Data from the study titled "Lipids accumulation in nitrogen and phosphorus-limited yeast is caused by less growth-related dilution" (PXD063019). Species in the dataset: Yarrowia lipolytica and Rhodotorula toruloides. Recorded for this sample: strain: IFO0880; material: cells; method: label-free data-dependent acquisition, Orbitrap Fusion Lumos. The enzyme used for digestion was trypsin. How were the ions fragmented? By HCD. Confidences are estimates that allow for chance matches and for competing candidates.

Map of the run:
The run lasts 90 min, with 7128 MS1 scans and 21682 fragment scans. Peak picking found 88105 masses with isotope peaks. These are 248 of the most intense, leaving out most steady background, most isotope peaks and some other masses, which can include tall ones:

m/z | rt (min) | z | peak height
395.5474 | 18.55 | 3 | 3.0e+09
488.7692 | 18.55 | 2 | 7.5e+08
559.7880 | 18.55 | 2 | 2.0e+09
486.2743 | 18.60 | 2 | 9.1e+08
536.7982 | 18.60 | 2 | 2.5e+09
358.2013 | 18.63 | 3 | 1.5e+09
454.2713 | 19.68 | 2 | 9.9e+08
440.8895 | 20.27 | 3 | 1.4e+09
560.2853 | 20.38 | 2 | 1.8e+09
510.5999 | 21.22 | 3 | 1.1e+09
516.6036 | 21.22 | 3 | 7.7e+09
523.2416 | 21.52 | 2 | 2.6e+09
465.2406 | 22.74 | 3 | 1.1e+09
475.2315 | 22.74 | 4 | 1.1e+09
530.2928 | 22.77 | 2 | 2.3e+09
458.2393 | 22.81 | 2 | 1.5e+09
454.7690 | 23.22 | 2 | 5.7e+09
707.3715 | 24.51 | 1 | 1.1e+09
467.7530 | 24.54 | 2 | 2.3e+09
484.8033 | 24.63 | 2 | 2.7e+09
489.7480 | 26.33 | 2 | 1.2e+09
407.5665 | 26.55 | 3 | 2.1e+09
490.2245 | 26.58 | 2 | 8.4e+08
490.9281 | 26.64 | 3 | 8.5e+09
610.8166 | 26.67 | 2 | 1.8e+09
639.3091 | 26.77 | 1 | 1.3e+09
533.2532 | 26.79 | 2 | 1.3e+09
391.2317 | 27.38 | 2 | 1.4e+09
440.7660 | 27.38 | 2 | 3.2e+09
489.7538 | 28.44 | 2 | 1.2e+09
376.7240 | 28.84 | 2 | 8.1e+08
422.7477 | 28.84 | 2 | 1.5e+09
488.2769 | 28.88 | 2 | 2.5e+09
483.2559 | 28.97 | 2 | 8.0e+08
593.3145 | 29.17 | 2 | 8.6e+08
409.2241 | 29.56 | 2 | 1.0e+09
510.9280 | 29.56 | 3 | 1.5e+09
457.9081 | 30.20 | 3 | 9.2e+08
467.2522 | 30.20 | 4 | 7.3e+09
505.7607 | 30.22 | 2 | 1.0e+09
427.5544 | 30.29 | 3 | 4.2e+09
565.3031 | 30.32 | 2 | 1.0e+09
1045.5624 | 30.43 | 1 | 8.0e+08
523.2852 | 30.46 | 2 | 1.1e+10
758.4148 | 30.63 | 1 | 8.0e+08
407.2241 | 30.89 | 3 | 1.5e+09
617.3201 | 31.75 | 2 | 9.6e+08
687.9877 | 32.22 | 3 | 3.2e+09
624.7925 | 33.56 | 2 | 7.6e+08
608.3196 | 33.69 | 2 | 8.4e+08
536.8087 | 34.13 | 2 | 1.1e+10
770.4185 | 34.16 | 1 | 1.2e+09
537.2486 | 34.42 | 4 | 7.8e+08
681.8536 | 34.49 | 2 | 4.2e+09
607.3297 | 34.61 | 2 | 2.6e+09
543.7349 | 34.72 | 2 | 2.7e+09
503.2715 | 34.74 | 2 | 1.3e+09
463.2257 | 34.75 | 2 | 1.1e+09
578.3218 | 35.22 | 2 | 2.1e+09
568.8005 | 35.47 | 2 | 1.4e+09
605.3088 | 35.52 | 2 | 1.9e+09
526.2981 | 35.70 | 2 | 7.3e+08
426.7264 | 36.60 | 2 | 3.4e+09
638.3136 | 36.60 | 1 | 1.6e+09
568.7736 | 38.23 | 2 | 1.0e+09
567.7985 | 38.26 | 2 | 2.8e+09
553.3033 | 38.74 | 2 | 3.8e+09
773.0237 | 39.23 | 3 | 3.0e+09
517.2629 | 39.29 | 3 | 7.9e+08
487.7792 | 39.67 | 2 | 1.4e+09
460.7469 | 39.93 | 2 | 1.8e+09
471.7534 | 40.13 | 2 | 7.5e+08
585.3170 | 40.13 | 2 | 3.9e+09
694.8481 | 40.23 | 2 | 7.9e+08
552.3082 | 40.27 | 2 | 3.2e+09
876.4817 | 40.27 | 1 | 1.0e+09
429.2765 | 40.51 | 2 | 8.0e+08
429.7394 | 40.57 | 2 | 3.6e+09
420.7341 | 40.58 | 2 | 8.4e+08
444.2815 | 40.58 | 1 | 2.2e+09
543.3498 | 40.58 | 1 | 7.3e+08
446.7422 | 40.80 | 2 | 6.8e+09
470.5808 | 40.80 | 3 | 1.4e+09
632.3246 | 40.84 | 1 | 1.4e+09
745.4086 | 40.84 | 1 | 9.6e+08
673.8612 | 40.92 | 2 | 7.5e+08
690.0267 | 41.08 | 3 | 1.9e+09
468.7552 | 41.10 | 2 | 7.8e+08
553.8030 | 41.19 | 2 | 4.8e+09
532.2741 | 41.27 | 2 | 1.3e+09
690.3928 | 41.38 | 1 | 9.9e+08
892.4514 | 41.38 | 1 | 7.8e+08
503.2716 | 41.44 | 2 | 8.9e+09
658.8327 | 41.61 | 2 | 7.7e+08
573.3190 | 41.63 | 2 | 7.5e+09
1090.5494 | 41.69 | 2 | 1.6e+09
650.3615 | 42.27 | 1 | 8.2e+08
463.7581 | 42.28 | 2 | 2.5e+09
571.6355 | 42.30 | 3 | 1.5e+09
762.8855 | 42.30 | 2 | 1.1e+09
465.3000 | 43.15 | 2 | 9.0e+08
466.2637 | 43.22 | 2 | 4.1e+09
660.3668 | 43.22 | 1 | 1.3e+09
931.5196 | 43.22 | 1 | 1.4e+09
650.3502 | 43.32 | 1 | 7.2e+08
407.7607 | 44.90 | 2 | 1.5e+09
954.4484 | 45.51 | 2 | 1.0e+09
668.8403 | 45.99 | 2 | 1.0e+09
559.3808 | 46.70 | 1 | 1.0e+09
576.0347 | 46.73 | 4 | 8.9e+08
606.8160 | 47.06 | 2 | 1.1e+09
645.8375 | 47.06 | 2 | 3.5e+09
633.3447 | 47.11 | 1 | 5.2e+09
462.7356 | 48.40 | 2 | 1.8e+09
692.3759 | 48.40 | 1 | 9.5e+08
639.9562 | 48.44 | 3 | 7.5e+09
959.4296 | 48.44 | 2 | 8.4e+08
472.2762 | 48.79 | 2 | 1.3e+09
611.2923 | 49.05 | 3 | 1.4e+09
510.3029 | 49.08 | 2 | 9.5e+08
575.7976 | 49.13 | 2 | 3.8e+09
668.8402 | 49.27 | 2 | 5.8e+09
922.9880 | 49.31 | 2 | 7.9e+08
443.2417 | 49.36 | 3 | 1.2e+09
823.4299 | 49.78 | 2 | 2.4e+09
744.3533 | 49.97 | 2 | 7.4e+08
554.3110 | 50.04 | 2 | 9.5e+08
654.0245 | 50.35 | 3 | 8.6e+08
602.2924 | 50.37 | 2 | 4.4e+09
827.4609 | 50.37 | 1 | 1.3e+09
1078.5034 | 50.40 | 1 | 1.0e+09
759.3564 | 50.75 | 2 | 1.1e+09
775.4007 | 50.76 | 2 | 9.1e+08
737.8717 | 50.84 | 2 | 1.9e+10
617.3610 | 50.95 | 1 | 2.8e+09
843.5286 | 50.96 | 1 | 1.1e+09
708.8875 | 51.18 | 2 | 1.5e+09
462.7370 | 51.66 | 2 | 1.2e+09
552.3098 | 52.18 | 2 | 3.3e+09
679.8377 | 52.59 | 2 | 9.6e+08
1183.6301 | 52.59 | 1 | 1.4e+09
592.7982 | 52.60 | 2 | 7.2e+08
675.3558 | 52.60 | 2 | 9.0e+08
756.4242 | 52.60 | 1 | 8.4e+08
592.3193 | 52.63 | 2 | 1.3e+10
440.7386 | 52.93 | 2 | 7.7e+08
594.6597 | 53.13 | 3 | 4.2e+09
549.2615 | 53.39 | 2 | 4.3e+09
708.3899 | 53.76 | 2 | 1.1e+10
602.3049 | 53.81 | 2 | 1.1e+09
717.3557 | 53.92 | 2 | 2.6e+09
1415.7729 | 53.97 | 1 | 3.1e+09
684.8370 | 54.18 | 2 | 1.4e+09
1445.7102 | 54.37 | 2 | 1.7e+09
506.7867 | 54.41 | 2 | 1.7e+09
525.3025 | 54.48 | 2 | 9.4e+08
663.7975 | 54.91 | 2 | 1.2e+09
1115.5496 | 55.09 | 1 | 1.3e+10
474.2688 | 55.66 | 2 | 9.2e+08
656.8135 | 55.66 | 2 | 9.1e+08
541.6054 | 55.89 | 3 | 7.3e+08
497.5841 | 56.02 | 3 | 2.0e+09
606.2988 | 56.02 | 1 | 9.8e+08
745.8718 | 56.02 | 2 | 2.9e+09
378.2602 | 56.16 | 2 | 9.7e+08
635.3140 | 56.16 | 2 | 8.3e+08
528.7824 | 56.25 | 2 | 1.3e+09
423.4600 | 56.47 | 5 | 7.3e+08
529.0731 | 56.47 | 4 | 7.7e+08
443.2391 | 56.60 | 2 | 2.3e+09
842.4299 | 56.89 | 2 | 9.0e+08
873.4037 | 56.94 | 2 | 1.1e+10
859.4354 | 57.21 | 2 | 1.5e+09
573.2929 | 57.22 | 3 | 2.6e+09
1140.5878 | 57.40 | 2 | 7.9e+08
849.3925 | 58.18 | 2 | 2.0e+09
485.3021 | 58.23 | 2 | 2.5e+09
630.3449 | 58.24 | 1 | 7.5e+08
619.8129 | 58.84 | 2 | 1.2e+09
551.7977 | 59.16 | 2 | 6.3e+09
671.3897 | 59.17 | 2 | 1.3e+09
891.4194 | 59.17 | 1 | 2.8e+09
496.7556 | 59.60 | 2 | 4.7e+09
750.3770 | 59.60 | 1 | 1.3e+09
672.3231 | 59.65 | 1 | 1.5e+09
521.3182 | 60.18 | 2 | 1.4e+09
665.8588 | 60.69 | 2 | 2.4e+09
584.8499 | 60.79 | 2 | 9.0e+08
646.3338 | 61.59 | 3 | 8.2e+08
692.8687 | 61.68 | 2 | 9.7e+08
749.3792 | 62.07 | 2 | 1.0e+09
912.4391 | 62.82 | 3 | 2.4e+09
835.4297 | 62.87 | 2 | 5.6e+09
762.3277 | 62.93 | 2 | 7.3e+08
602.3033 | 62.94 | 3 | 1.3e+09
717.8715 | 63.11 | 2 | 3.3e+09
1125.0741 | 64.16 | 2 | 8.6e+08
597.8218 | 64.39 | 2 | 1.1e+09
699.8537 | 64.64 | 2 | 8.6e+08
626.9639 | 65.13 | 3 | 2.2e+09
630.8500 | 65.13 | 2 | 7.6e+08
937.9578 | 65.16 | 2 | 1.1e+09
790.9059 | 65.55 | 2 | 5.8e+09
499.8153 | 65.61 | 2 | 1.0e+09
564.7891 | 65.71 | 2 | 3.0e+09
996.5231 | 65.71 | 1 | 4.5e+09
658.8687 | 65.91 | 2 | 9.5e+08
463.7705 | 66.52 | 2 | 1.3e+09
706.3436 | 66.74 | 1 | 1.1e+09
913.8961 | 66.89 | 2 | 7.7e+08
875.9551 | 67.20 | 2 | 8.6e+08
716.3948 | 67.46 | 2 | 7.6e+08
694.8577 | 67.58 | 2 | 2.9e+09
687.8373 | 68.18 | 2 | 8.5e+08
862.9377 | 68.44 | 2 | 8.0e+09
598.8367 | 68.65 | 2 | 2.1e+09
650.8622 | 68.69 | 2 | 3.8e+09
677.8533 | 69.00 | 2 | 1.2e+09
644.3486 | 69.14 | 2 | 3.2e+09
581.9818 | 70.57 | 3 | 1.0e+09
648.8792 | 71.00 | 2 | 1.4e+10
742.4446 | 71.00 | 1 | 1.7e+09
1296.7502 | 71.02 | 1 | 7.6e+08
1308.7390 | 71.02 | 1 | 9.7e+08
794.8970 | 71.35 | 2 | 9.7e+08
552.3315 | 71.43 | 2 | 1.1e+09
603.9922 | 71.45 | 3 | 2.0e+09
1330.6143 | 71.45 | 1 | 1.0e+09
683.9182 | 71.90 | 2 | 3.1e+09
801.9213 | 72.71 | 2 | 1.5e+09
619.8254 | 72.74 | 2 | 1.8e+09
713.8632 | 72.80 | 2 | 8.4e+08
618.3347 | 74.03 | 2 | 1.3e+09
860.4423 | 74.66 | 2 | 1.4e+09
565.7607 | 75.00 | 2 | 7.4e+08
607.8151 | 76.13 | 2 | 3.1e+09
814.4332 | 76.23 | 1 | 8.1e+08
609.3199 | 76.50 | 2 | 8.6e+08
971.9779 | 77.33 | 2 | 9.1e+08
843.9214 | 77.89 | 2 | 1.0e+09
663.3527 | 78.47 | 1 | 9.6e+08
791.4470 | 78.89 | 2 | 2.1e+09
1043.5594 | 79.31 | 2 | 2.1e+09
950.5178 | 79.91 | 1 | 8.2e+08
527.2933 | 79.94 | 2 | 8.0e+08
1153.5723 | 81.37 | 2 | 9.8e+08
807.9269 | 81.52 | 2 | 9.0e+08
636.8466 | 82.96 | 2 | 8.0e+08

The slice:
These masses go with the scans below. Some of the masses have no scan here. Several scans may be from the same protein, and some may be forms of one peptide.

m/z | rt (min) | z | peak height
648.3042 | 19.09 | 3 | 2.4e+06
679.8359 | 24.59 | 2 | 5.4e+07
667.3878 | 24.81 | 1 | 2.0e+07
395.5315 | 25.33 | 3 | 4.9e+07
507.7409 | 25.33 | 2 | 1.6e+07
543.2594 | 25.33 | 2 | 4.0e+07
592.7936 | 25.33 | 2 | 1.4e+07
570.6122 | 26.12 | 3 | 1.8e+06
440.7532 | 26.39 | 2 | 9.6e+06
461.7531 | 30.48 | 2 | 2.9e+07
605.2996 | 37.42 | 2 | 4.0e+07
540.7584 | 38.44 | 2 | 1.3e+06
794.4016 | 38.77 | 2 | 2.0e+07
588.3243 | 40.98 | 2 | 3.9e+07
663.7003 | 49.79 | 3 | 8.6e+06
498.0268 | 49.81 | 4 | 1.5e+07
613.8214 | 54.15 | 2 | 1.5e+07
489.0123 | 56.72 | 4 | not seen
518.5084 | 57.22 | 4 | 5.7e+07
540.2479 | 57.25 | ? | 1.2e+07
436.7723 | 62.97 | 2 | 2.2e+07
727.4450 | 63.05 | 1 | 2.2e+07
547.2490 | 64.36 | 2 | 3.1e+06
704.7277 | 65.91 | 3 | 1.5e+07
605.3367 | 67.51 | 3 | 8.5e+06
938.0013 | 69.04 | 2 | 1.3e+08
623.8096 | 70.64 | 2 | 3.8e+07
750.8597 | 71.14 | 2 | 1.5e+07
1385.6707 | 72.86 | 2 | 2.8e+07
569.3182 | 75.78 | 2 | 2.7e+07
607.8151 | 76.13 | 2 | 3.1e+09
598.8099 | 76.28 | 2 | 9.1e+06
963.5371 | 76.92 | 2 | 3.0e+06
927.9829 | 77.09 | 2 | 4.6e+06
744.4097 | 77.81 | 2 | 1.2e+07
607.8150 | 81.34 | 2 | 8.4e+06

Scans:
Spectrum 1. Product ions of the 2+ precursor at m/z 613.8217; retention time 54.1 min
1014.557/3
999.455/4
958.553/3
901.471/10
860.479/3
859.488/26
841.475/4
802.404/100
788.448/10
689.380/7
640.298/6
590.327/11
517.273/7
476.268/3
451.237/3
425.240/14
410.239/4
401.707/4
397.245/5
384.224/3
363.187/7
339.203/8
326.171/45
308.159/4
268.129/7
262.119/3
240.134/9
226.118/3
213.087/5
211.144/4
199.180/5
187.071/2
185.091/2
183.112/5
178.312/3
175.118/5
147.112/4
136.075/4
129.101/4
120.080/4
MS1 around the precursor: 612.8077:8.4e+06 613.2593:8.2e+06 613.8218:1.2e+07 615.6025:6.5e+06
Putative peptide: DPLVPDSLTNR
Reliability: 99%
From: Glycosyl transferase family 64 domain-domain containing protein (AAT19DRAFT_10973, A0A2S9ZYH9)
Annotated peaks:
- y1, 175.118
- a2, 185.091
- internal-PL, 211.144
- b2, 213.087
- b3-H2O, 308.159
- b3, 326.171
- a4, 397.245
- y7++, 401.707
- b4, 425.240
- y8++, 451.237
- y5, 590.327
- y7, 802.404
- y8, 901.471
- y9, 1014.557

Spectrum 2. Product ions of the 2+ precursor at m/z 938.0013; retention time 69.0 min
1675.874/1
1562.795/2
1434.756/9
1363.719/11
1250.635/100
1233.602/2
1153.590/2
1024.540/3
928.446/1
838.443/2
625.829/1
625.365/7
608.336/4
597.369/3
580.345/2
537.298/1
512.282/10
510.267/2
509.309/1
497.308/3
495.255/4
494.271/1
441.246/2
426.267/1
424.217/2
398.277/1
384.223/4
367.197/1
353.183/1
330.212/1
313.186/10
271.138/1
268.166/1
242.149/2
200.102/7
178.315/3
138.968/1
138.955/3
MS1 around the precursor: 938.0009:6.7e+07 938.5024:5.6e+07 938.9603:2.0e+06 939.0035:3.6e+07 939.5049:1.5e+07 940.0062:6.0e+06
Putative peptide: AQLQAIPESVTNIAYTR
Reliability: 99%
From: BY PROTMAP: gi|647400225|emb|CDR45511.1| RHTO0S11e01200g1_1 [Rhodosporidium toruloides] (FGENESH: predicted gene_3.43, A0A0K3CEV8)
Annotated peaks:
- b2, 200.102
- internal-QL, 242.149
- b3, 313.186
- b4-NH3, 424.217
- internal-LQAI, 426.267
- b4, 441.246
- b5-H2O, 494.271
- b5-NH3, 495.255
- y4, 510.267
- b5, 512.282
- a6, 597.369
- b6-NH3, 608.336
- b6, 625.365
- y11++, 625.829
- y7, 838.443
- y9, 1024.540
- y10, 1153.590
- y11-NH3, 1233.602
- y11, 1250.635
- y12, 1363.719
- y13, 1434.756

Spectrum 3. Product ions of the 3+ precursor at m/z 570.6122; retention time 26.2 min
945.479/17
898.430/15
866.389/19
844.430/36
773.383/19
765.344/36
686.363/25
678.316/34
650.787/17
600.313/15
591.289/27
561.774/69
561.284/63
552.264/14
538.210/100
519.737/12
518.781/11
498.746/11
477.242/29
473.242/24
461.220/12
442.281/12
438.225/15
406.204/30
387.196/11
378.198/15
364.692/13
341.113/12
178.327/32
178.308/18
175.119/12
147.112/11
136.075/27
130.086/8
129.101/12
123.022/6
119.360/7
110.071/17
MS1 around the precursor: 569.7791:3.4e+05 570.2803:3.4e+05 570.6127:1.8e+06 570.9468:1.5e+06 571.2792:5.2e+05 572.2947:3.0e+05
Putative peptide: SMRPTLSATSSNAGSSR
Reliability: 99%
From: FGENESH: predicted gene_4.53 protein (FGENESH: predicted gene_4.53, A0A0K3CGV7)
Annotated peaks:
- y1, 175.119
- b7-H2O++, 378.198
- b7++, 387.196
- y4, 406.204
- b9++, 473.242
- y5, 477.242
- y6, 591.289
- y7, 678.316
- b6, 686.363
- y8, 765.344
- b7, 773.383
- b8, 844.430
- y9, 866.389
- b9, 945.479

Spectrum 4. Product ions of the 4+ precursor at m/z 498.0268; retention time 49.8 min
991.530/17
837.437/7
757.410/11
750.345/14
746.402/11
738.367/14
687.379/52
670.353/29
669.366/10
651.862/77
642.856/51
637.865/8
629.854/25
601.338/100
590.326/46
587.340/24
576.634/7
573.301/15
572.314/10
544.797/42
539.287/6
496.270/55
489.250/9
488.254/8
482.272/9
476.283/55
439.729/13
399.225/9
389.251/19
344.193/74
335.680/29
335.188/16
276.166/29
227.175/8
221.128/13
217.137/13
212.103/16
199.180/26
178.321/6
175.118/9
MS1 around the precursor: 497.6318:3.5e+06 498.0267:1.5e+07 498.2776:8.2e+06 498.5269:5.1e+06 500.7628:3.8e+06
Putative peptide: LIEHNDRIPLTPNSLTR
Reliability: 99%
From: Cyclin-domain containing protein (AAT19DRAFT_9770, A0A2T0A0X8)
Annotated peaks:
- y1, 175.118
- a2, 199.180
- internal-PN, 212.103
- b2, 227.175
- y2, 276.166
- y6-H2O++, 335.188
- y6-NH3++, 335.680
- y6++, 344.193
- y3, 389.251
- b7++, 439.729
- y4, 476.283
- internal-DRIP, 482.272
- b8++, 496.270
- b9++, 544.797
- y5-H2O, 572.314
- y5-NH3, 573.301
- y5, 590.326
- b10++, 601.338
- b11-H2O++, 642.856
- b11++, 651.862
- y6-H2O, 669.366
- y6-NH3, 670.353
- y6, 687.379
- b13++, 757.410
- b8, 991.530

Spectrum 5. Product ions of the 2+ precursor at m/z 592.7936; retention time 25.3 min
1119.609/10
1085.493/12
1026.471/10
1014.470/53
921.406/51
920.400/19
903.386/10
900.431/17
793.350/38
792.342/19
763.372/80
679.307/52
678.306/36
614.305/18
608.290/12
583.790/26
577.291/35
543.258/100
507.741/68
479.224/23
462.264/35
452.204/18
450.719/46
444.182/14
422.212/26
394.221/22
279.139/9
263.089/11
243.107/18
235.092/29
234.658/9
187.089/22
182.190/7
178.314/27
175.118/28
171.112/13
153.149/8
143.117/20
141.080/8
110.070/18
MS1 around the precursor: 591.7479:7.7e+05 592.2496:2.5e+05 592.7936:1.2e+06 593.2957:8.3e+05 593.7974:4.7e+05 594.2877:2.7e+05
Putative peptide: VAGGHWDSTVR
Reliability: 99%
From: Ribosome biogenesis protein Noc4 (FGENESH: predicted gene_2.231, A0A0K3CDE7)
Annotated peaks:
- immonium H, 110.070
- a2, 143.117
- b2, 171.112
- y1, 175.118
- b5, 422.212
- y7++, 450.719
- y4, 462.264
- y8++, 479.224
- y9++, 507.741
- y10++, 543.258
- y5, 577.291
- prec-H2O++, 583.790
- b6, 608.290
- y6, 763.372
- b8-H2O, 792.342
- y7, 900.431
- y9, 1014.470
- y10, 1085.493

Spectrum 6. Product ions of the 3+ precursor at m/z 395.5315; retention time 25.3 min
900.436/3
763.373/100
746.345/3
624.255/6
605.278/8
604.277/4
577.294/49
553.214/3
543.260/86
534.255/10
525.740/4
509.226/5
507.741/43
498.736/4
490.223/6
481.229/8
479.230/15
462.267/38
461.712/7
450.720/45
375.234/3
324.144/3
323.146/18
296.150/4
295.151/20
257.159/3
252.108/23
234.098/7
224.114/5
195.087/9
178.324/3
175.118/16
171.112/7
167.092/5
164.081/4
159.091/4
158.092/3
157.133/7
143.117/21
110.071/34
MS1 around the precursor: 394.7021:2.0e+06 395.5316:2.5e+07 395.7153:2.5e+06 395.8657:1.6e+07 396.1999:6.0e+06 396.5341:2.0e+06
Same neutral mass as scan 5, at another charge and at about the same time. Shared peaks include that scan's y4, y5, y6, y7, y7++, y8++, y9++ and y10++.
Putative peptide: VAGGHWDSTVR
Reliability: 99%
From: Ribosome biogenesis protein Noc4 (FGENESH: predicted gene_2.231, A0A0K3CDE7)
Annotated peaks:
- immonium H, 110.071
- a2, 143.117
- y1-NH3, 158.092
- immonium W, 159.091
- internal-GH-CO, 167.092
- b2, 171.112
- y1, 175.118
- internal-GH, 195.087
- internal-GGH, 252.108
- y2-NH3, 257.159
- internal-HW-CO, 296.150
- internal-AGGH, 323.146
- internal-HW, 324.144
- y3, 375.234
- y7++, 450.720
- y4, 462.267
- y8++, 479.230
- y9-H2O++, 498.736
- y9++, 507.741
- y10-H2O++, 534.255
- y10++, 543.260
- y5, 577.294
- y6-NH3, 746.345
- y6, 763.373
- y7, 900.436

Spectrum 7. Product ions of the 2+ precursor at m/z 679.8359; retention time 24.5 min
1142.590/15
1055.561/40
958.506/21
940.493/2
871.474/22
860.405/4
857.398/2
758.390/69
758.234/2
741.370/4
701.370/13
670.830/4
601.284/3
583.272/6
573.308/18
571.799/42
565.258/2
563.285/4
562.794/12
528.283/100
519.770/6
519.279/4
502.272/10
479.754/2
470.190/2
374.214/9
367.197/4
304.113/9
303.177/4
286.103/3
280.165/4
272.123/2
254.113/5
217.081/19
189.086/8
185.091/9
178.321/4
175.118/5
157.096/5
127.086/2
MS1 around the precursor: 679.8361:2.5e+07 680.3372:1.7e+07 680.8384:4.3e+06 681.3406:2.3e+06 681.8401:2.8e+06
Putative peptide: SESPSLGQAQAQR
Reliability: 99%
From: t-SNARE coiled-coil homology domain-containing protein (AAT19DRAFT_9111, A0A2T0AJ58)
Annotated peaks:
- internal-SP-CO, 157.096
- y1, 175.118
- internal-SP, 185.091
- a2, 189.086
- b2, 217.081
- internal-SPS-H2O, 254.113
- internal-SPS, 272.123
- b3-H2O, 286.103
- y2, 303.177
- b3, 304.113
- y3, 374.214
- b5-H2O, 470.190
- y9++, 479.754
- y4, 502.272
- y10-H2O++, 519.279
- y10-NH3++, 519.770
- y10++, 528.283
- y11-H2O++, 562.794
- y11-NH3++, 563.285
- y11++, 571.799
- y5, 573.308
- b6-H2O, 583.272
- b6, 601.284
- prec-H2O++, 670.830
- y6, 701.370
- y7-NH3, 741.370
- y7, 758.390
- b9, 857.398
- y8, 871.474
- y9-H2O, 940.493
- y9, 958.506
- y10, 1055.561
- y11, 1142.590

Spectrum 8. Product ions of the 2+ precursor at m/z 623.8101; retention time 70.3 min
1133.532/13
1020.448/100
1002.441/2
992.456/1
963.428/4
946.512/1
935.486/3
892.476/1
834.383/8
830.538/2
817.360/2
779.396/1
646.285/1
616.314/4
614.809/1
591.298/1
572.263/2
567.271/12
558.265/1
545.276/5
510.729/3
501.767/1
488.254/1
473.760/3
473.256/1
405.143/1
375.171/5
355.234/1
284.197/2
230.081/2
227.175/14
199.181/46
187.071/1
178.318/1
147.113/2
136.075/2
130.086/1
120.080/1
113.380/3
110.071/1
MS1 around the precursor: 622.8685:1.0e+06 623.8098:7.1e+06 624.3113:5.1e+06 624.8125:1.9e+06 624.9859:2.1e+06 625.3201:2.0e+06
Putative peptide: LLGEW[+31.9898]AGLC[+125.0477]K
Reliability: 90%
From: 40S ribosomal protein S12 (Rt10032_c07g3032, A0A511KGH5)
Annotated peaks:
- y1-NH3, 130.086
- y1, 147.113
- internal-GE, 187.071
- a2, 199.181
- b2, 227.175
- b3, 284.197
- y2, 375.171
- internal-GEW[+31.9898], 405.143
- y3, 488.254
- y8++, 510.729
- y4, 545.276
- y9-H2O++, 558.265
- y9++, 567.271
- prec-H2O++, 614.809
- y5, 616.314
- y6-NH3, 817.360
- y6, 834.383
- y7, 963.428
- y8-H2O, 1002.441
- y8, 1020.448
- y9, 1133.532

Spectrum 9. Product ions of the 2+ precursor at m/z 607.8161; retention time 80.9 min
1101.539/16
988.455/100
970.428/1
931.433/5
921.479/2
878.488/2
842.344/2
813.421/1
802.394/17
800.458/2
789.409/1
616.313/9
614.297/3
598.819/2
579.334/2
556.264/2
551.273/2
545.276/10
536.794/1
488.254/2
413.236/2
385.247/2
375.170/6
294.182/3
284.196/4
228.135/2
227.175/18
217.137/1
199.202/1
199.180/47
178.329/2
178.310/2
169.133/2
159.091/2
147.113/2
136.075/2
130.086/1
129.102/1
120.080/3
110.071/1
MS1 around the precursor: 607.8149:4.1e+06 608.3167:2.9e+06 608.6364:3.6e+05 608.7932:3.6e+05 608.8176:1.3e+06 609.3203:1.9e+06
Relative to scan 8, the neutral mass is about 31.99 Da lighter. The peaks in common include that scan's b2, b3, y1, y2, y3, y4 and y5. Moved by the same mass, divided by the ion's charge: scan 8's y6 to 802.394, y7 to 931.433, y8 to 988.455, y9 to 1101.539, y9++ to 551.273.
Putative peptide: LLGEWAGLC[+125.0477]K
Reliability: 99%
From: 40S ribosomal protein S12 (Rt10032_c07g3032, A0A511KGH5)
Annotated peaks:
- y1-H2O, 129.102
- y1-NH3, 130.086
- y1, 147.113
- immonium W, 159.091
- a2, 199.180
- b2, 227.175
- b3, 284.196
- y2, 375.170
- a4, 385.247
- b4, 413.236
- y3, 488.254
- y4, 545.276
- y9++, 551.273
- y5, 616.313
- y6, 802.394
- y7, 931.433
- y8, 988.455
- y9, 1101.539

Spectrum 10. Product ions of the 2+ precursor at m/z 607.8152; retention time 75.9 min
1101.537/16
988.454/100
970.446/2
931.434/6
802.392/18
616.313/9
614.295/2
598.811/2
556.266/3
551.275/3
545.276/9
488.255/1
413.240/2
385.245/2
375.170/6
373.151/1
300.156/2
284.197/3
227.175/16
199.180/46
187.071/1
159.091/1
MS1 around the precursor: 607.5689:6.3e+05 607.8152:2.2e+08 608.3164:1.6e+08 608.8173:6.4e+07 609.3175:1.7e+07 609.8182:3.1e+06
The same precursor as scan 9, but 5 min earlier. The peaks in common include that scan's y3, y4, y5, y6, y7, y8, y9 and y9++.
Putative peptide: LLGEWAGLC[+125.0477]K
Reliability: 99%
From: 40S ribosomal protein S12 (Rt10032_c07g3032, A0A511KGH5)
Annotated peaks:
- immonium W, 159.091
- internal-GE, 187.071
- a2, 199.180
- b2, 227.175
- b3, 284.197
- internal-LGE, 300.156
- internal-GEW, 373.151
- y2, 375.170
- a4, 385.245
- b4, 413.240
- y3, 488.255
- y4, 545.276
- y9++, 551.275
- prec-H2O++, 598.811
- y5, 616.313
- y6, 802.392
- y7, 931.434
- y8-H2O, 970.446
- y8, 988.454
- y9, 1101.537

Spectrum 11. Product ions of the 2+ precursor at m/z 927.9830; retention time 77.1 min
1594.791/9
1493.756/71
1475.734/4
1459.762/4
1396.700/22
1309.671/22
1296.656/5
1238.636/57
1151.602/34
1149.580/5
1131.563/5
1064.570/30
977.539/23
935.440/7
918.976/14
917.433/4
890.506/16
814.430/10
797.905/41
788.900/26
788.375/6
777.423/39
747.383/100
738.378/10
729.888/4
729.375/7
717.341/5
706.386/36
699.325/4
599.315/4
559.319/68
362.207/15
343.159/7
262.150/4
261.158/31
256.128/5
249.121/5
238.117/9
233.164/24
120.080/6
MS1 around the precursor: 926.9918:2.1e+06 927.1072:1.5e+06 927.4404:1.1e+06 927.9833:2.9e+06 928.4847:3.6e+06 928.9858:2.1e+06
Putative peptide: LFTPSASSSSLAFPSLSR
Reliability: 99%
From: F-box domain-containing protein (AAT19DRAFT_10444, A0A2S9ZYT3)
Annotated peaks:
- immonium F, 120.080
- a2, 233.164
- internal-PSA-H2O, 238.117
- internal-FT, 249.121
- internal-PSA, 256.128
- b2, 261.158
- y2, 262.150
- internal-PSAS, 343.159
- b3, 362.207
- y5, 559.319
- b6-H2O, 599.315
- y6, 706.386
- y15-H2O++, 738.378
- y15++, 747.383
- y7, 777.423
- y16-H2O++, 788.900
- y16++, 797.905
- y8, 890.506
- prec-H2O++, 918.976
- y9, 977.539
- y10, 1064.570
- b12-H2O, 1131.563
- b12, 1149.580
- y11, 1151.602
- y12, 1238.636
- y13, 1309.671
- y14, 1396.700
- y15-H2O, 1475.734
- y15, 1493.756
- y16, 1594.791

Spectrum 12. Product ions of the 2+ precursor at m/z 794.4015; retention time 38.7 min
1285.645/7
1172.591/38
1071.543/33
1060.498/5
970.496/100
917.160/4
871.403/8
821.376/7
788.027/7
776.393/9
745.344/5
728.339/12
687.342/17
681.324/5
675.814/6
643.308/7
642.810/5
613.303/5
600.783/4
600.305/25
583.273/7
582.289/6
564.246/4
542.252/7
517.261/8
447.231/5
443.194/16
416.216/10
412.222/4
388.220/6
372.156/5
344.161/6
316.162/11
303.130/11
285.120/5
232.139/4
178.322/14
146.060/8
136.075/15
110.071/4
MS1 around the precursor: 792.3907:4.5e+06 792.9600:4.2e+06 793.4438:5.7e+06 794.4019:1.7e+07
Putative peptide: STNLTTPSVSPGPSSR
Reliability: 90%
From: FGENESH: predicted gene_4.53 protein (FGENESH: predicted gene_4.53, A0A0K3CGV7)
Annotated peaks:
- b3-H2O, 285.120
- b3, 303.130
- a4, 388.220
- b4, 416.216
- b5, 517.261
- y6, 600.305
- y7, 687.342
- y10, 970.496
- y11, 1071.543
- y12, 1172.591

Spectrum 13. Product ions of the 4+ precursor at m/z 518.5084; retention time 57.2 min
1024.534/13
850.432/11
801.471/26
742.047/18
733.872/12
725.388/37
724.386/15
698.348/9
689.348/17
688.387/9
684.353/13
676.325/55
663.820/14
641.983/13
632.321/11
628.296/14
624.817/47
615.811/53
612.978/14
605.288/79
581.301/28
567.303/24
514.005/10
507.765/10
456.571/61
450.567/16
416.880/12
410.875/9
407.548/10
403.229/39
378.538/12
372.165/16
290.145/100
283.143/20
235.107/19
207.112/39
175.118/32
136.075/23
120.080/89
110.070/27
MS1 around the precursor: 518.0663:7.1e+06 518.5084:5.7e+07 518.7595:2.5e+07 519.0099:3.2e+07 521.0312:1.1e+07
Putative peptide: FSHFLLAHAHSFASDLDR
Reliability: 99%
From: argininosuccinate lyase (FGENESH: predicted gene_17.56, A0A0K3CRK9)
Annotated peaks:
- immonium H, 110.070
- immonium F, 120.080
- y1, 175.118
- a2, 207.112
- b2, 235.107
- y2, 290.145
- b3, 372.165
- y3, 403.229
- b11+++, 416.880
- prec-H2O++++, 514.005
- b10++, 581.301
- y5, 605.288
- y16+++, 612.978
- b11-H2O++, 615.811
- b11++, 624.817
- y11++, 628.296
- b5, 632.321
- y17+++, 641.983
- y12++, 663.820
- y6, 676.325
- b12-H2O++, 689.348
- b12++, 698.348
- b13++, 733.872
- y15++, 850.432
- b9, 1024.534

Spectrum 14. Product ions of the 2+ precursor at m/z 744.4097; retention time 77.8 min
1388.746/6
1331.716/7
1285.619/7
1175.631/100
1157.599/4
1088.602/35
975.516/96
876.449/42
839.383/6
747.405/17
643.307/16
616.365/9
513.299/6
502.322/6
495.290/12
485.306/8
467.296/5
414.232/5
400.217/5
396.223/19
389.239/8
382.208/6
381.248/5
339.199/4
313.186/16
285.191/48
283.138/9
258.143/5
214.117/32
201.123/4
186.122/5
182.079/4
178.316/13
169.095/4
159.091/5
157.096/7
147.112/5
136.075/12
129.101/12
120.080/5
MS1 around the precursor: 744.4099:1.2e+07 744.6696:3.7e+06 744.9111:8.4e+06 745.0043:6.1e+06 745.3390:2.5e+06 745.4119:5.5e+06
Putative peptide: VGGVSIVEMNLLEK
Reliability: 99%
From: Cyclin-domain containing protein (AAT19DRAFT_9770, A0A2T0A0X8)
Annotated peaks:
- a2, 129.101
- y1, 147.112
- b2, 157.096
- a3, 186.122
- internal-SI, 201.123
- b3, 214.117
- y2-H2O, 258.143
- a4, 285.191
- b4, 313.186
- b5-H2O, 382.208
- y3, 389.239
- b5, 400.217
- a6, 485.306
- b6-H2O, 495.290
- y4, 502.322
- b6, 513.299
- y5, 616.365
- y6, 747.405
- y7, 876.449
- y8, 975.516
- y9, 1088.602
- y10, 1175.631
- y12, 1331.716
- y13, 1388.746

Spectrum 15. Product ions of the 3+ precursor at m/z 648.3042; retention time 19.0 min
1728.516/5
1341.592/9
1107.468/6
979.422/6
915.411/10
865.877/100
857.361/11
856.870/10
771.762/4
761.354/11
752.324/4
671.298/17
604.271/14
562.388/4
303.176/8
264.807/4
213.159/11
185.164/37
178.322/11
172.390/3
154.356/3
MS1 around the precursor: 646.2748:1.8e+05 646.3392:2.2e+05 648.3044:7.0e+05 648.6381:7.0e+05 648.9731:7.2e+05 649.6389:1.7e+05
Putative peptide: IVSSNTPHQW[+31.9898]AGTNDQR
Reliability: 40%
From: RHTO0S25e01222g1_1 (RHTO0S_25e01222g, A0A061BH47), if the peptide is right
Annotated peaks:
- a2, 185.164
- b2, 213.159
- y2, 303.176
- y11++, 671.298
- y7, 761.354
- y15-H2O++, 856.870
- y15-NH3++, 857.361
- y15++, 865.877
- y16++, 915.411
- y8, 979.422
- y11, 1341.592

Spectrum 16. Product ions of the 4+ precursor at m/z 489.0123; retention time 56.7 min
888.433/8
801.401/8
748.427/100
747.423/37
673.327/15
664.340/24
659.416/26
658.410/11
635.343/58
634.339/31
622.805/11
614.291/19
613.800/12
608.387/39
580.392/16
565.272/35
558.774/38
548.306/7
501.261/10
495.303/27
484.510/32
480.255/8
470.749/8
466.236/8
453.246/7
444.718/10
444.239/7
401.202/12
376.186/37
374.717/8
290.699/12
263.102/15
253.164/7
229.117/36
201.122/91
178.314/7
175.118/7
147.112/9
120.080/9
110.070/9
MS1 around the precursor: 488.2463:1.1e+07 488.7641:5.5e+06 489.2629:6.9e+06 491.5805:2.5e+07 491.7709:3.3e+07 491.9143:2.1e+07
Putative peptide: LRPAGLTQDLSHVGFGER
Reliability: 99%
From: Putative peroxiredoxin (Rt10032_c04g1930, A0A511KC12)
Annotated peaks:
- immonium H, 110.070
- immonium F, 120.080
- y1, 175.118
- b2-NH3, 253.164
- y7++, 401.202
- y8++, 444.718
- prec-H2O++++, 484.510
- b5, 495.303
- y9++, 501.261
- y10++, 558.774
- y5, 565.272
- a6, 580.392
- b6, 608.387
- y11-H2O++, 613.800
- y11-NH3++, 614.291
- y11++, 622.805
- y6, 664.340
- y12++, 673.327
- y7, 801.401
- y8, 888.433

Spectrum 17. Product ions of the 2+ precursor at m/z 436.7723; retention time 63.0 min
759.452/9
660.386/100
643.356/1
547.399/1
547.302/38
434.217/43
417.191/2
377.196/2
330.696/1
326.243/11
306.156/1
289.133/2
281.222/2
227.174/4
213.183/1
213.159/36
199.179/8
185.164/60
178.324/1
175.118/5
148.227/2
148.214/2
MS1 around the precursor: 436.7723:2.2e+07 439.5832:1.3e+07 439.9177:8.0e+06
Putative peptide: LVLLGAMR
Reliability: 99%
From: Acetyl-CoA carboxylase (Rt10032_c06g2756, A0A511KED7)
Annotated peaks:
- y1, 175.118
- a2, 185.164
- internal-LL-CO, 199.179
- b2, 213.159
- internal-LL, 227.174
- y2-NH3, 289.133
- y2, 306.156
- b3, 326.243
- y6++, 330.696
- y3, 377.196
- y4-NH3, 417.191
- y4, 434.217
- y5, 547.302
- y6-NH3, 643.356
- y6, 660.386
- y7, 759.452

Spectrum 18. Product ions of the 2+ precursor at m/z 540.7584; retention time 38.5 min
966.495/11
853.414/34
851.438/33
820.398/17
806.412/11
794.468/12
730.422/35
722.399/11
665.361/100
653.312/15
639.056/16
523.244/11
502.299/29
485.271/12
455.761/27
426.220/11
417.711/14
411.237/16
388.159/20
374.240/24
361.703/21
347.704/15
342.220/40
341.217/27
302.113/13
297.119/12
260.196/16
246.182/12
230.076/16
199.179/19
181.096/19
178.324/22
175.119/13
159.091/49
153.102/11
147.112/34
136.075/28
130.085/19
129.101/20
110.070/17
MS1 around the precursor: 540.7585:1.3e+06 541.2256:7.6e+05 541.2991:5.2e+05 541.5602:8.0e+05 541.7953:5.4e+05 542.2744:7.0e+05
Putative peptide: GGDWYQGAVK
Reliability: 99%
From: BY PROTMAP: gi|647400225|emb|CDR45511.1| RHTO0S11e01200g1_1 [Rhodosporidium toruloides] (FGENESH: predicted gene_3.43, A0A0K3CEV8)
Annotated peaks:
- y1-H2O, 129.101
- y1-NH3, 130.085
- immonium Y, 136.075
- y1, 147.112
- immonium W, 159.091
- b3, 230.076
- y2, 246.182
- internal-DW, 302.113
- y4, 374.240
- y7-NH3++, 417.711
- y7++, 426.220
- y5-NH3, 485.271
- y5, 502.299
- y6, 665.361
- y7, 851.438

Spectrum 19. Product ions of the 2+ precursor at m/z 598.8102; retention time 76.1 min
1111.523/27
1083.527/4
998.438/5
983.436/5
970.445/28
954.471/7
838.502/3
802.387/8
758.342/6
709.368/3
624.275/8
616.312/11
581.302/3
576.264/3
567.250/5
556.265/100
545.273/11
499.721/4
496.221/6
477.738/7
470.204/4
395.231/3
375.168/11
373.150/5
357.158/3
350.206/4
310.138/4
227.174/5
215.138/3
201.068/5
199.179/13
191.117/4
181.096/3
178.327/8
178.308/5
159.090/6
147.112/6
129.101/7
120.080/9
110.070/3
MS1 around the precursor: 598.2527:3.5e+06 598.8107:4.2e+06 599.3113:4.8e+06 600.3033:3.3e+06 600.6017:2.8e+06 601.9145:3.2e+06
Relative to scan 10, the neutral mass is about 18.01 Da lighter. Recurring here: scan 10's b2, y2, y4, y5 and y6. Shifted by that mass: scan 10's b4 to 395.231, y8 to 970.445, y9 to 1083.527.
Putative peptide: LLGE[-18.0106]WAGLC[+125.0477]K
Reliability: 90%
From: 40S ribosomal protein S12 (Rt10032_c07g3032, A0A511KGH5)
Annotated peaks:
- y1-H2O, 129.101
- y1, 147.112
- immonium W, 159.090
- a2, 199.179
- b2, 227.174
- y2-H2O, 357.158
- y2, 375.168
- b4, 395.231
- internal-AGLC[+125.0477], 470.204
- y4, 545.273
- b5, 581.302
- y5, 616.312
- b7, 709.368
- y6, 802.387
- y8, 970.445
- y9, 1083.527

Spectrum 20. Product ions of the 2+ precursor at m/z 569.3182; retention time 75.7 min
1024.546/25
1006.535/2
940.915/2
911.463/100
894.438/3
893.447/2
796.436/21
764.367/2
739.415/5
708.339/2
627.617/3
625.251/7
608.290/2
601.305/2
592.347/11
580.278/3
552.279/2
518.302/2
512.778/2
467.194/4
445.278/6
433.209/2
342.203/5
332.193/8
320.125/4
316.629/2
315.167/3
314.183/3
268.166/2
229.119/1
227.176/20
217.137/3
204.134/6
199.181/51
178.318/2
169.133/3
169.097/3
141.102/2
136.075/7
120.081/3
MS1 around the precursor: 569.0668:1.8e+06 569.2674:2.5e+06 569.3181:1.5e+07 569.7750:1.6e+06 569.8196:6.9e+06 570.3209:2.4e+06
Putative peptide: ILDGFFLQGK
Reliability: 99%
From: Acetyl-CoA carboxylase (Rt10032_c06g2756, A0A511KED7)
Annotated peaks:
- immonium F, 120.081
- a2, 199.181
- y2, 204.134
- b2, 227.176
- internal-LD, 229.119
- y3-H2O, 314.183
- y3-NH3, 315.167
- internal-DGF, 320.125
- y3, 332.193
- b3, 342.203
- internal-LDGF, 433.209
- y4, 445.278
- internal-DGFF, 467.194
- y9++, 512.778
- y5, 592.347
- y6, 739.415
- y7, 796.436
- y8-H2O, 893.447
- y8-NH3, 894.438
- y8, 911.463
- y9-H2O, 1006.535
- y9, 1024.546

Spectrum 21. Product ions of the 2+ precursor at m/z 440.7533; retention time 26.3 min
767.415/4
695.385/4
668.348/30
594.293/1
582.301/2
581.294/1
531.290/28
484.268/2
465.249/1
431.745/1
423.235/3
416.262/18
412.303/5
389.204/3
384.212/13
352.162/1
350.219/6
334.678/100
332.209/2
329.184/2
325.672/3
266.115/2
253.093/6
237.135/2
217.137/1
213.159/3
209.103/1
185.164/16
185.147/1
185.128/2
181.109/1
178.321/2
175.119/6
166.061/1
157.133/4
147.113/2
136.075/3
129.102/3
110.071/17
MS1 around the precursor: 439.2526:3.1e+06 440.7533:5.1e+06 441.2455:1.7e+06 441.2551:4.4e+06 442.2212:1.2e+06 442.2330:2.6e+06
Putative peptide: LVHDGLAR
Reliability: 99%
From: 40S ribosomal protein S12 (Rt10032_c07g3032, A0A511KGH5)
Annotated peaks:
- immonium H, 110.071
- internal-LA-CO, 157.133
- y1, 175.119
- internal-LA, 185.128
- a2, 185.164
- b2, 213.159
- internal-VH, 237.135
- internal-HD, 253.093
- y6-H2O++, 325.672
- b3-H2O, 332.209
- y6++, 334.678
- b3, 350.219
- internal-VHD, 352.162
- y7++, 384.212
- y4, 416.262
- prec-H2O++, 431.745
- b4, 465.249
- y5, 531.290
- y6, 668.348
- y7, 767.415

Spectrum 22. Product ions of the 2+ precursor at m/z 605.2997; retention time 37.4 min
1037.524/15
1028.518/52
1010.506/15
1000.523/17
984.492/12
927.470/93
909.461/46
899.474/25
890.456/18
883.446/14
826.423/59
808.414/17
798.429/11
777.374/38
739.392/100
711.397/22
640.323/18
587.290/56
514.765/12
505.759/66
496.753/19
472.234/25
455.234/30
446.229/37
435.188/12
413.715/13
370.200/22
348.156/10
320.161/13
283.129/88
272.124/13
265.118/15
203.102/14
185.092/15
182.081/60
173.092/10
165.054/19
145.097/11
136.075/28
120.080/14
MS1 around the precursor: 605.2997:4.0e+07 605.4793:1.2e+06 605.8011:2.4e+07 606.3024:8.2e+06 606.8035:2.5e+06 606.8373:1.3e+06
Putative peptide: SPMRPAVSTTY
Reliability: 99%
From: Pre-rRNA-processing protein RIX1 (FGENESH: predicted gene_8.306, A0A0K3CJB4)
Annotated peaks:
- immonium Y, 136.075
- y1, 182.081
- b2, 185.092
- internal-TT, 203.102
- y2-H2O, 265.118
- y2, 283.129
- b7++, 370.200
- b8++, 413.715
- b9-H2O++, 455.234
- b4, 472.234
- b10-H2O++, 505.759
- b10++, 514.765
- b6, 640.323
- a7, 711.397
- b7, 739.392
- a8, 798.429
- b8-H2O, 808.414
- b8, 826.423
- a9, 899.474
- b9-H2O, 909.461
- b9, 927.470
- a10, 1000.523
- b10-H2O, 1010.506
- b10, 1028.518

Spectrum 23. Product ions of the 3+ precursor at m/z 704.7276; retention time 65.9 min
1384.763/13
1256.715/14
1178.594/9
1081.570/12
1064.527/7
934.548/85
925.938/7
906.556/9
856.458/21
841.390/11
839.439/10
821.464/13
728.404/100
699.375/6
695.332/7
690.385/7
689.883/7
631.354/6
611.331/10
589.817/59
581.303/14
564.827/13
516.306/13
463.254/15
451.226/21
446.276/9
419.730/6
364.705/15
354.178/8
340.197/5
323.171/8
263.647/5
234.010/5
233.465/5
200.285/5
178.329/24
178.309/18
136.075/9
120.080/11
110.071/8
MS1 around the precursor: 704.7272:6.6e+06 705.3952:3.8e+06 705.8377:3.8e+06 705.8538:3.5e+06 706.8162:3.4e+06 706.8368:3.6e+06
Putative peptide: FGGLVHPLLPPQQPNAGLTR
Reliability: 90%
From: Pre-rRNA-processing protein RIX1 (FGENESH: predicted gene_8.306, A0A0K3CJB4)
Annotated peaks:
- immonium H, 110.071
- immonium F, 120.080
- internal-PPQ, 323.171
- internal-PQQ, 354.178
- y7++, 364.705
- y8-H2O++, 419.730
- y4, 446.276
- internal-PPQQ, 451.226
- b10++, 516.306
- b11++, 564.827
- y11-NH3++, 581.303
- y11++, 589.817
- b6, 611.331
- y6, 631.354
- y7, 728.404
- b8, 821.464
- y8-NH3, 839.439
- y8, 856.458
- a9, 906.556
- b9, 934.548
- y10, 1081.570
- b12, 1256.715
- b13, 1384.763

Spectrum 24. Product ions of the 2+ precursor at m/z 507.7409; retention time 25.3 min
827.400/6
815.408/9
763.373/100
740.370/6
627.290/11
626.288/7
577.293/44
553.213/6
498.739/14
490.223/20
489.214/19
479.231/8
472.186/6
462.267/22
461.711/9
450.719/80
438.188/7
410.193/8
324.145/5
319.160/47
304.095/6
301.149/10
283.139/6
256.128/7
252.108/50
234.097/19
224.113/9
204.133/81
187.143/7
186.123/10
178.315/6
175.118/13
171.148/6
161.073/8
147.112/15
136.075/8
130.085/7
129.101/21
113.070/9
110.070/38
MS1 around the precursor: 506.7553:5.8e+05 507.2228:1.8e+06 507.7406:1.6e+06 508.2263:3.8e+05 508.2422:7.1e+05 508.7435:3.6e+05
Against scan 5, the neutral mass is about 170.11 Da lighter. The two peak together, so the shorter may have broken off the longer in the ion source. The peaks in common include scan 5's y1, y4, y5, y6, y7++ and y8++. Shifted by that mass: scan 5's b5 to 252.108 (b3 here), b6 to 438.188 (b4 here).
Putative peptide: GGHWDSTVR
Reliability: 99%
From: Ribosome biogenesis protein Noc4 (FGENESH: predicted gene_2.231, A0A0K3CDE7)
Annotated peaks:
- immonium H, 110.070
- y1, 175.118
- a3, 224.113
- b3-H2O, 234.097
- b3, 252.108
- internal-HW, 324.145
- a4, 410.193
- b4, 438.188
- y7++, 450.719
- y4, 462.267
- y8++, 479.231
- prec-H2O++, 498.739
- b5, 553.213
- y5, 577.293
- y6, 763.373

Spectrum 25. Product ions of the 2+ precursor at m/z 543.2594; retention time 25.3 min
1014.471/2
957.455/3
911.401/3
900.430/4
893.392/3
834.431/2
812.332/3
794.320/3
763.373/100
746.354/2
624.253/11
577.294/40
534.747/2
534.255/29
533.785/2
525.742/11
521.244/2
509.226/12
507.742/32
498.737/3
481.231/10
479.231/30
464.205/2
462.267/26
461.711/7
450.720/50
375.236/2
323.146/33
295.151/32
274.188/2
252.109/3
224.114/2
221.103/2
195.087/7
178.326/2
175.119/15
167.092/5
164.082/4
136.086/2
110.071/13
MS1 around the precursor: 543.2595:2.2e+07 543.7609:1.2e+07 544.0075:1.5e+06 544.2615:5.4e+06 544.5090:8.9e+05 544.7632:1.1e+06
Compared with scan 24, the neutral mass is about 71.04 Da heavier. The two peak together, so the shorter may have broken off the longer in the ion source. Recurring here: that scan's y1, y4, y5, y6, y7++ and y8++. Moved by the same mass: that scan's b3 to 323.146 (b4 here), b4 to 509.226 (b5 here), b5 to 624.253 (b6 here).
Putative peptide: AGGHWDSTVR
Reliability: 99%
From: Ribosome biogenesis protein Noc4 (FGENESH: predicted gene_2.231, A0A0K3CDE7)
Annotated peaks:
- immonium H, 110.071
- internal-GH-CO, 167.092
- y1, 175.119
- internal-GH, 195.087
- internal-GGH, 252.109
- y2, 274.188
- a4, 295.151
- b4, 323.146
- y3, 375.236
- y7++, 450.720
- y4, 462.267
- y8++, 479.231
- a5, 481.231
- y9-H2O++, 498.737
- y9++, 507.742
- b5, 509.226
- prec-H2O++, 534.255
- prec-NH3++, 534.747
- y5, 577.294
- b6, 624.253
- y6-NH3, 746.354
- y6, 763.373
- b8-H2O, 794.320
- b8, 812.332
- b9-H2O, 893.392
- y7, 900.430
- b9, 911.401
- y8, 957.455
- y9, 1014.471

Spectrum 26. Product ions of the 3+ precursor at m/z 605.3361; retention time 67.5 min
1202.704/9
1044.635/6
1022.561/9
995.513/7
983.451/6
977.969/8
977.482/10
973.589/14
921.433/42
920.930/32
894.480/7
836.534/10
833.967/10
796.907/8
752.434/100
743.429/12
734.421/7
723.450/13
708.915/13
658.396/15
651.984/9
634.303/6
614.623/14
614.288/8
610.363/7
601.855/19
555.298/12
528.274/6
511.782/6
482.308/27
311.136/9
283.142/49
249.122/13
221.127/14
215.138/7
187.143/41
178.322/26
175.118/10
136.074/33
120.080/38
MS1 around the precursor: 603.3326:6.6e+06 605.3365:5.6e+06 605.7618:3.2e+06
Putative peptide: FYSTIGTAHLLQPPIR
Reliability: 65%
Also possible: FYSTLGTAHLLQPPIR, probability 35%
The sequence fits with Ile and with Leu.
From: F-box domain-containing protein (AAT19DRAFT_10444, A0A2S9ZYT3)
Annotated peaks (top candidate):
- immonium F, 120.080
- immonium Y, 136.074
- y1, 175.118
- internal-TI-CO, 187.143
- internal-TI, 215.138
- a2, 283.142
- b2, 311.136
- y4, 482.308
- y11++, 601.855
- y5, 610.363
- y12++, 658.396
- y13++, 708.915
- y6, 723.450
- y14-H2O++, 743.429
- y14++, 752.434
- y15++, 833.967
- y7, 836.534
- y8, 973.589
- y9, 1044.635
- y11, 1202.704

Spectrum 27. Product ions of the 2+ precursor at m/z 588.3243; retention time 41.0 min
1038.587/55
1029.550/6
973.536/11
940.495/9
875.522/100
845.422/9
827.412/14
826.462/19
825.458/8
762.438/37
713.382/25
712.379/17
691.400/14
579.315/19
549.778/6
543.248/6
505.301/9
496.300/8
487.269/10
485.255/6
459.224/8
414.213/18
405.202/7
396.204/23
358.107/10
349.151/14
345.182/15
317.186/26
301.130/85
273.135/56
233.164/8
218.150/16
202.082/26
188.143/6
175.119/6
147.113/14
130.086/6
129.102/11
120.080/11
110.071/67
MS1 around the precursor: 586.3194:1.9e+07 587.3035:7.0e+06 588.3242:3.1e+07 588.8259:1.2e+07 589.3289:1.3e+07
Putative peptide: HYLASVSSLAK
Reliability: 99%
From: Ribosome biogenesis protein Noc4 (FGENESH: predicted gene_2.231, A0A0K3CDE7)
Annotated peaks:
- immonium H, 110.071
- y1-H2O, 129.102
- y1-NH3, 130.086
- y1, 147.113
- y2, 218.150
- a2, 273.135
- b2, 301.130
- b3-H2O, 396.204
- b3, 414.213
- b4, 485.255
- y5, 505.301
- prec-H2O++, 579.315
- y7, 691.400
- y8, 762.438
- b8-H2O, 827.412
- b8, 845.422
- y9, 875.522
- b9-H2O, 940.495
- b10, 1029.550
- y10, 1038.587

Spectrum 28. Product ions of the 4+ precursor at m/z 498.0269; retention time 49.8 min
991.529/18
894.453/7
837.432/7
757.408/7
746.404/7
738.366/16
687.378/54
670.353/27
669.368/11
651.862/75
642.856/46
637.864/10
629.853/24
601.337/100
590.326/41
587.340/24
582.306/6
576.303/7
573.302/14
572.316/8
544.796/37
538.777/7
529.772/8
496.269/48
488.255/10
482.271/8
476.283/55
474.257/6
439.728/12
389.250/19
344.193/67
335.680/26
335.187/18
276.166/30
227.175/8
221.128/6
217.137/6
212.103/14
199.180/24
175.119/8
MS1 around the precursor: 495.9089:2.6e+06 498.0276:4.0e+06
The same precursor as scan 4 and at about the same time. Recurring here: that scan's b13++, y1, y2, y3, y4, y5, y6 and y6++.
Putative peptide: LIEHNDRIPLTPNSLTR
Reliability: 99%
From: Cyclin-domain containing protein (AAT19DRAFT_9770, A0A2T0A0X8)
Annotated peaks:
- y1, 175.119
- a2, 199.180
- internal-PN, 212.103
- b2, 227.175
- y2, 276.166
- y6-H2O++, 335.187
- y6-NH3++, 335.680
- y6++, 344.193
- y3, 389.250
- b7++, 439.728
- y4, 476.283
- internal-DRIP, 482.271
- b8++, 496.269
- b9++, 544.796
- y5-H2O, 572.316
- y5-NH3, 573.302
- y5, 590.326
- b10++, 601.337
- b11-H2O++, 642.856
- b11++, 651.862
- y6-H2O, 669.368
- y6-NH3, 670.353
- y6, 687.378
- b13++, 757.408
- b8, 991.529

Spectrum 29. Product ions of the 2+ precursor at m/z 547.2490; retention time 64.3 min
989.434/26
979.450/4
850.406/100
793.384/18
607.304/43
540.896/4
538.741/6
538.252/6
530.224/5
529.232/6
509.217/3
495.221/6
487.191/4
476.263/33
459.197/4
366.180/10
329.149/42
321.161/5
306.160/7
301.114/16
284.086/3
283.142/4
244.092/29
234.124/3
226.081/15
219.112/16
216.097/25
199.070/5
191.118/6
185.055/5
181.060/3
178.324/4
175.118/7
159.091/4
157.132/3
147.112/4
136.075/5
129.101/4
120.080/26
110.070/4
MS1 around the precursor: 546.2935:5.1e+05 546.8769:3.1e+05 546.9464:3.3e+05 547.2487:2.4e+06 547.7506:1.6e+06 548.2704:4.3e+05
Putative peptide: NEGWMGLMR
Reliability: 99%
From: BY PROTMAP: gi|342321011|gb|EGU12949.1| SNc domain-containing protein [Rhodotorula glutinis ATCC 204091] (FGENESH: predicted gene_5.489, A0A0K3CDT7)
Annotated peaks:
- immonium W, 159.091
- y1, 175.118
- a2, 216.097
- b2-H2O, 226.081
- b2, 244.092
- b3-NH3, 284.086
- b3, 301.114
- y2, 306.160
- a4, 459.197
- y4, 476.263
- b4, 487.191
- prec-NH3++, 538.741
- y5, 607.304
- y6, 793.384
- y7, 850.406
- y8, 979.450

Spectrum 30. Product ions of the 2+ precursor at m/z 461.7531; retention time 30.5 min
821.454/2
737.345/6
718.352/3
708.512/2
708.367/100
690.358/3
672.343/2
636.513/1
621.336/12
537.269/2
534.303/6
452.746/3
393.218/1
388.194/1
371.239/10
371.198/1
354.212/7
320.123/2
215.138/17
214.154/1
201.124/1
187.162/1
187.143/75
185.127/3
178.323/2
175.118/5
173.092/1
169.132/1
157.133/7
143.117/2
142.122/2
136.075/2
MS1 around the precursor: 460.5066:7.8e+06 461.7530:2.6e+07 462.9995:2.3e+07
Putative peptide: TLSSYPVR
Reliability: 99%
From: Pre-rRNA-processing protein RIX1 (FGENESH: predicted gene_8.306, A0A0K3CJB4)
Annotated peaks:
- immonium Y, 136.075
- y1, 175.118
- a2, 187.143
- internal-LS, 201.124
- b2, 215.138
- y3-NH3, 354.212
- y3, 371.239
- prec-H2O++, 452.746
- y4, 534.303
- y5, 621.336
- y6-H2O, 690.358
- y6, 708.367
- y7, 821.454

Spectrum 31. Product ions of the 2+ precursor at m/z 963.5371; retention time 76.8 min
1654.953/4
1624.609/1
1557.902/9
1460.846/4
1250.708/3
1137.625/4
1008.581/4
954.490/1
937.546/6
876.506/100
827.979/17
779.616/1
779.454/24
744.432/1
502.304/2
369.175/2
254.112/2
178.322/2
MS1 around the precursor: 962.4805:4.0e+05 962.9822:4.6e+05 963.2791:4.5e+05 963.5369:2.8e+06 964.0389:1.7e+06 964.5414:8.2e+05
Putative peptide: SSPPPPILEAPSTPILGPR
Reliability: 90%
From: Uncharacterized protein (FGENESH: predicted gene_5.342, A0A0K3CI94)
Annotated peaks:
- b3-H2O, 254.112
- b4, 369.175
- internal-PPPPI, 502.304
- y15++, 779.454
- y16++, 827.979
- y17++, 876.506
- y9, 937.546
- y10, 1008.581
- y11, 1137.625
- y12, 1250.708
- y14, 1460.846
- y15, 1557.902
- y16, 1654.953

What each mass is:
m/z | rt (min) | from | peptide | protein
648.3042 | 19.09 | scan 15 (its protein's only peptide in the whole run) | IVSSNTPHQW[+31.9898]AGTNDQR (only a guess) | RHTO0S25e01222g1_1 (A0A061BH47), if the peptide is right (rests on one peptide)
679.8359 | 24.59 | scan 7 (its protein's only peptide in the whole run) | SESPSLGQAQAQR | t-SNARE coiled-coil homology domain-containing protein (A0A2T0AJ58) (rests on one peptide)
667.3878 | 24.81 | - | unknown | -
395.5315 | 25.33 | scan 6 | VAGGHWDSTVR | Ribosome biogenesis protein Noc4 (A0A0K3CDE7)
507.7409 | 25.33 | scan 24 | GGHWDSTVR | Ribosome biogenesis protein Noc4 (A0A0K3CDE7)
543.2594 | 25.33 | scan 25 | AGGHWDSTVR | Ribosome biogenesis protein Noc4 (A0A0K3CDE7)
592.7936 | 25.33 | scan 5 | VAGGHWDSTVR | Ribosome biogenesis protein Noc4 (A0A0K3CDE7)
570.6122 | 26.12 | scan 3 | SMRPTLSATSSNAGSSR | FGENESH: predicted gene_4.53 protein (A0A0K3CGV7)
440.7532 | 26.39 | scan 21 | LVHDGLAR | 40S ribosomal protein S12 (A0A511KGH5)
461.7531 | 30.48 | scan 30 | TLSSYPVR | Pre-rRNA-processing protein RIX1 (A0A0K3CJB4)
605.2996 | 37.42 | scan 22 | SPMRPAVSTTY | Pre-rRNA-processing protein RIX1 (A0A0K3CJB4)
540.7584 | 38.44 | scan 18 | GGDWYQGAVK | BY PROTMAP: gi|647400225|emb|CDR45511.1| RHTO0S11e01200g1_1 [Rhodosporidium toruloides] (A0A0K3CEV8)
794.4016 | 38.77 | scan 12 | STNLTTPSVSPGPSSR | FGENESH: predicted gene_4.53 protein (A0A0K3CGV7)
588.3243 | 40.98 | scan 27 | HYLASVSSLAK | Ribosome biogenesis protein Noc4 (A0A0K3CDE7)
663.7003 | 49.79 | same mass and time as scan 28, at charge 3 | LIEHNDRIPLTPNSLTR | Cyclin-domain containing protein (A0A2T0A0X8)
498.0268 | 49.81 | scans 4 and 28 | LIEHNDRIPLTPNSLTR | Cyclin-domain containing protein (A0A2T0A0X8)
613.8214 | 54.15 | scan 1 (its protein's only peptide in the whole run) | DPLVPDSLTNR | Glycosyl transferase family 64 domain-domain containing protein (A0A2S9ZYH9) (rests on one peptide)
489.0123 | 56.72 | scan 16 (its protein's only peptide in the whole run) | LRPAGLTQDLSHVGFGER | Putative peroxiredoxin (A0A511KC12) (rests on one peptide)
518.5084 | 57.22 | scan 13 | FSHFLLAHAHSFASDLDR | argininosuccinate lyase (A0A0K3CRK9)
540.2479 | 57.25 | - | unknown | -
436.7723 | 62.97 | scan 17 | LVLLGAMR | Acetyl-CoA carboxylase (A0A511KED7)
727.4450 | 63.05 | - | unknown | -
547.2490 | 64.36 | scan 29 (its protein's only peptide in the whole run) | NEGWMGLMR | BY PROTMAP: gi|342321011|gb|EGU12949.1| SNc domain-containing protein [Rhodotorula glutinis ATCC 204091] (A0A0K3CDT7) (rests on one peptide)
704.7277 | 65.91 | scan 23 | FGGLVHPLLPPQQPNAGLTR | Pre-rRNA-processing protein RIX1 (A0A0K3CJB4)
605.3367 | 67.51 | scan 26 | FYSTIGTAHLLQPPIR (I or L uncertain) | F-box domain-containing protein (A0A2S9ZYT3)
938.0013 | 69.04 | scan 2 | AQLQAIPESVTNIAYTR | BY PROTMAP: gi|647400225|emb|CDR45511.1| RHTO0S11e01200g1_1 [Rhodosporidium toruloides] (A0A0K3CEV8)
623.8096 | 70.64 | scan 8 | LLGEW[+31.9898]AGLC[+125.0477]K | 40S ribosomal protein S12 (A0A511KGH5)
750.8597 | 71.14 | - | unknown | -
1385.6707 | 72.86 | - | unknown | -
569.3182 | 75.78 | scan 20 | ILDGFFLQGK | Acetyl-CoA carboxylase (A0A511KED7)
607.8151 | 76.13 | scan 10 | LLGEWAGLC[+125.0477]K | 40S ribosomal protein S12 (A0A511KGH5)
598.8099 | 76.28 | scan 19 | LLGE[-18.0106]WAGLC[+125.0477]K | 40S ribosomal protein S12 (A0A511KGH5)
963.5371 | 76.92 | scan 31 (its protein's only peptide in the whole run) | SSPPPPILEAPSTPILGPR | Uncharacterized protein (A0A0K3CI94) (rests on one peptide)
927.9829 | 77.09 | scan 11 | LFTPSASSSSLAFPSLSR | F-box domain-containing protein (A0A2S9ZYT3)
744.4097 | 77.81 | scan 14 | VGGVSIVEMNLLEK | Cyclin-domain containing protein (A0A2T0A0X8)
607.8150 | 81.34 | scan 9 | LLGEWAGLC[+125.0477]K | 40S ribosomal protein S12 (A0A511KGH5)

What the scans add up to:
- Scans 2 and 18: 2 peptides of BY PROTMAP: gi|647400225|emb|CDR45511.1| RHTO0S11e01200g1_1 [Rhodosporidium toruloides] (FGENESH: predicted gene_3.43, A0A0K3CEV8). These scans cover residues 391-407 and 463-472 of its 533 residues.
- Scans 3 and 12: 2 peptides of FGENESH: predicted gene_4.53 protein (FGENESH: predicted gene_4.53, A0A0K3CGV7). These scans cover residues 23-55 of its 398 residues.
- Scans 4, 14 and 28: 2 peptides of Cyclin-domain containing protein (AAT19DRAFT_9770, A0A2T0A0X8). These scans cover residues 107-123 and 204-217 of its 503 residues.
- Scans 5, 6, 24, 25 and 27: 4 peptides of Ribosome biogenesis protein Noc4 (FGENESH: predicted gene_2.231, A0A0K3CDE7). These scans cover residues 149-159 and 553-563 of its 647 residues.
- Scans 8, 9, 10, 19 and 21: 2 peptides of 40S ribosomal protein S12 (Rt10032_c07g3032, A0A511KGH5). These scans cover residues 43-50 and 101-110 of its 194 residues.
- Scans 11 and 26: 2 peptides of F-box domain-containing protein (AAT19DRAFT_10444, A0A2S9ZYT3). These scans cover residues 615-632 and 730-745 of its 1177 residues.
- Scans 17 and 20: 2 peptides of Acetyl-CoA carboxylase (Rt10032_c06g2756, A0A511KED7). These scans cover residues 136-143 and 275-284 of its 2515 residues.
- Scans 22, 23 and 30: 3 peptides of Pre-rRNA-processing protein RIX1 (FGENESH: predicted gene_8.306, A0A0K3CJB4). These scans cover residues 381-399 and 605-624 of its 817 residues.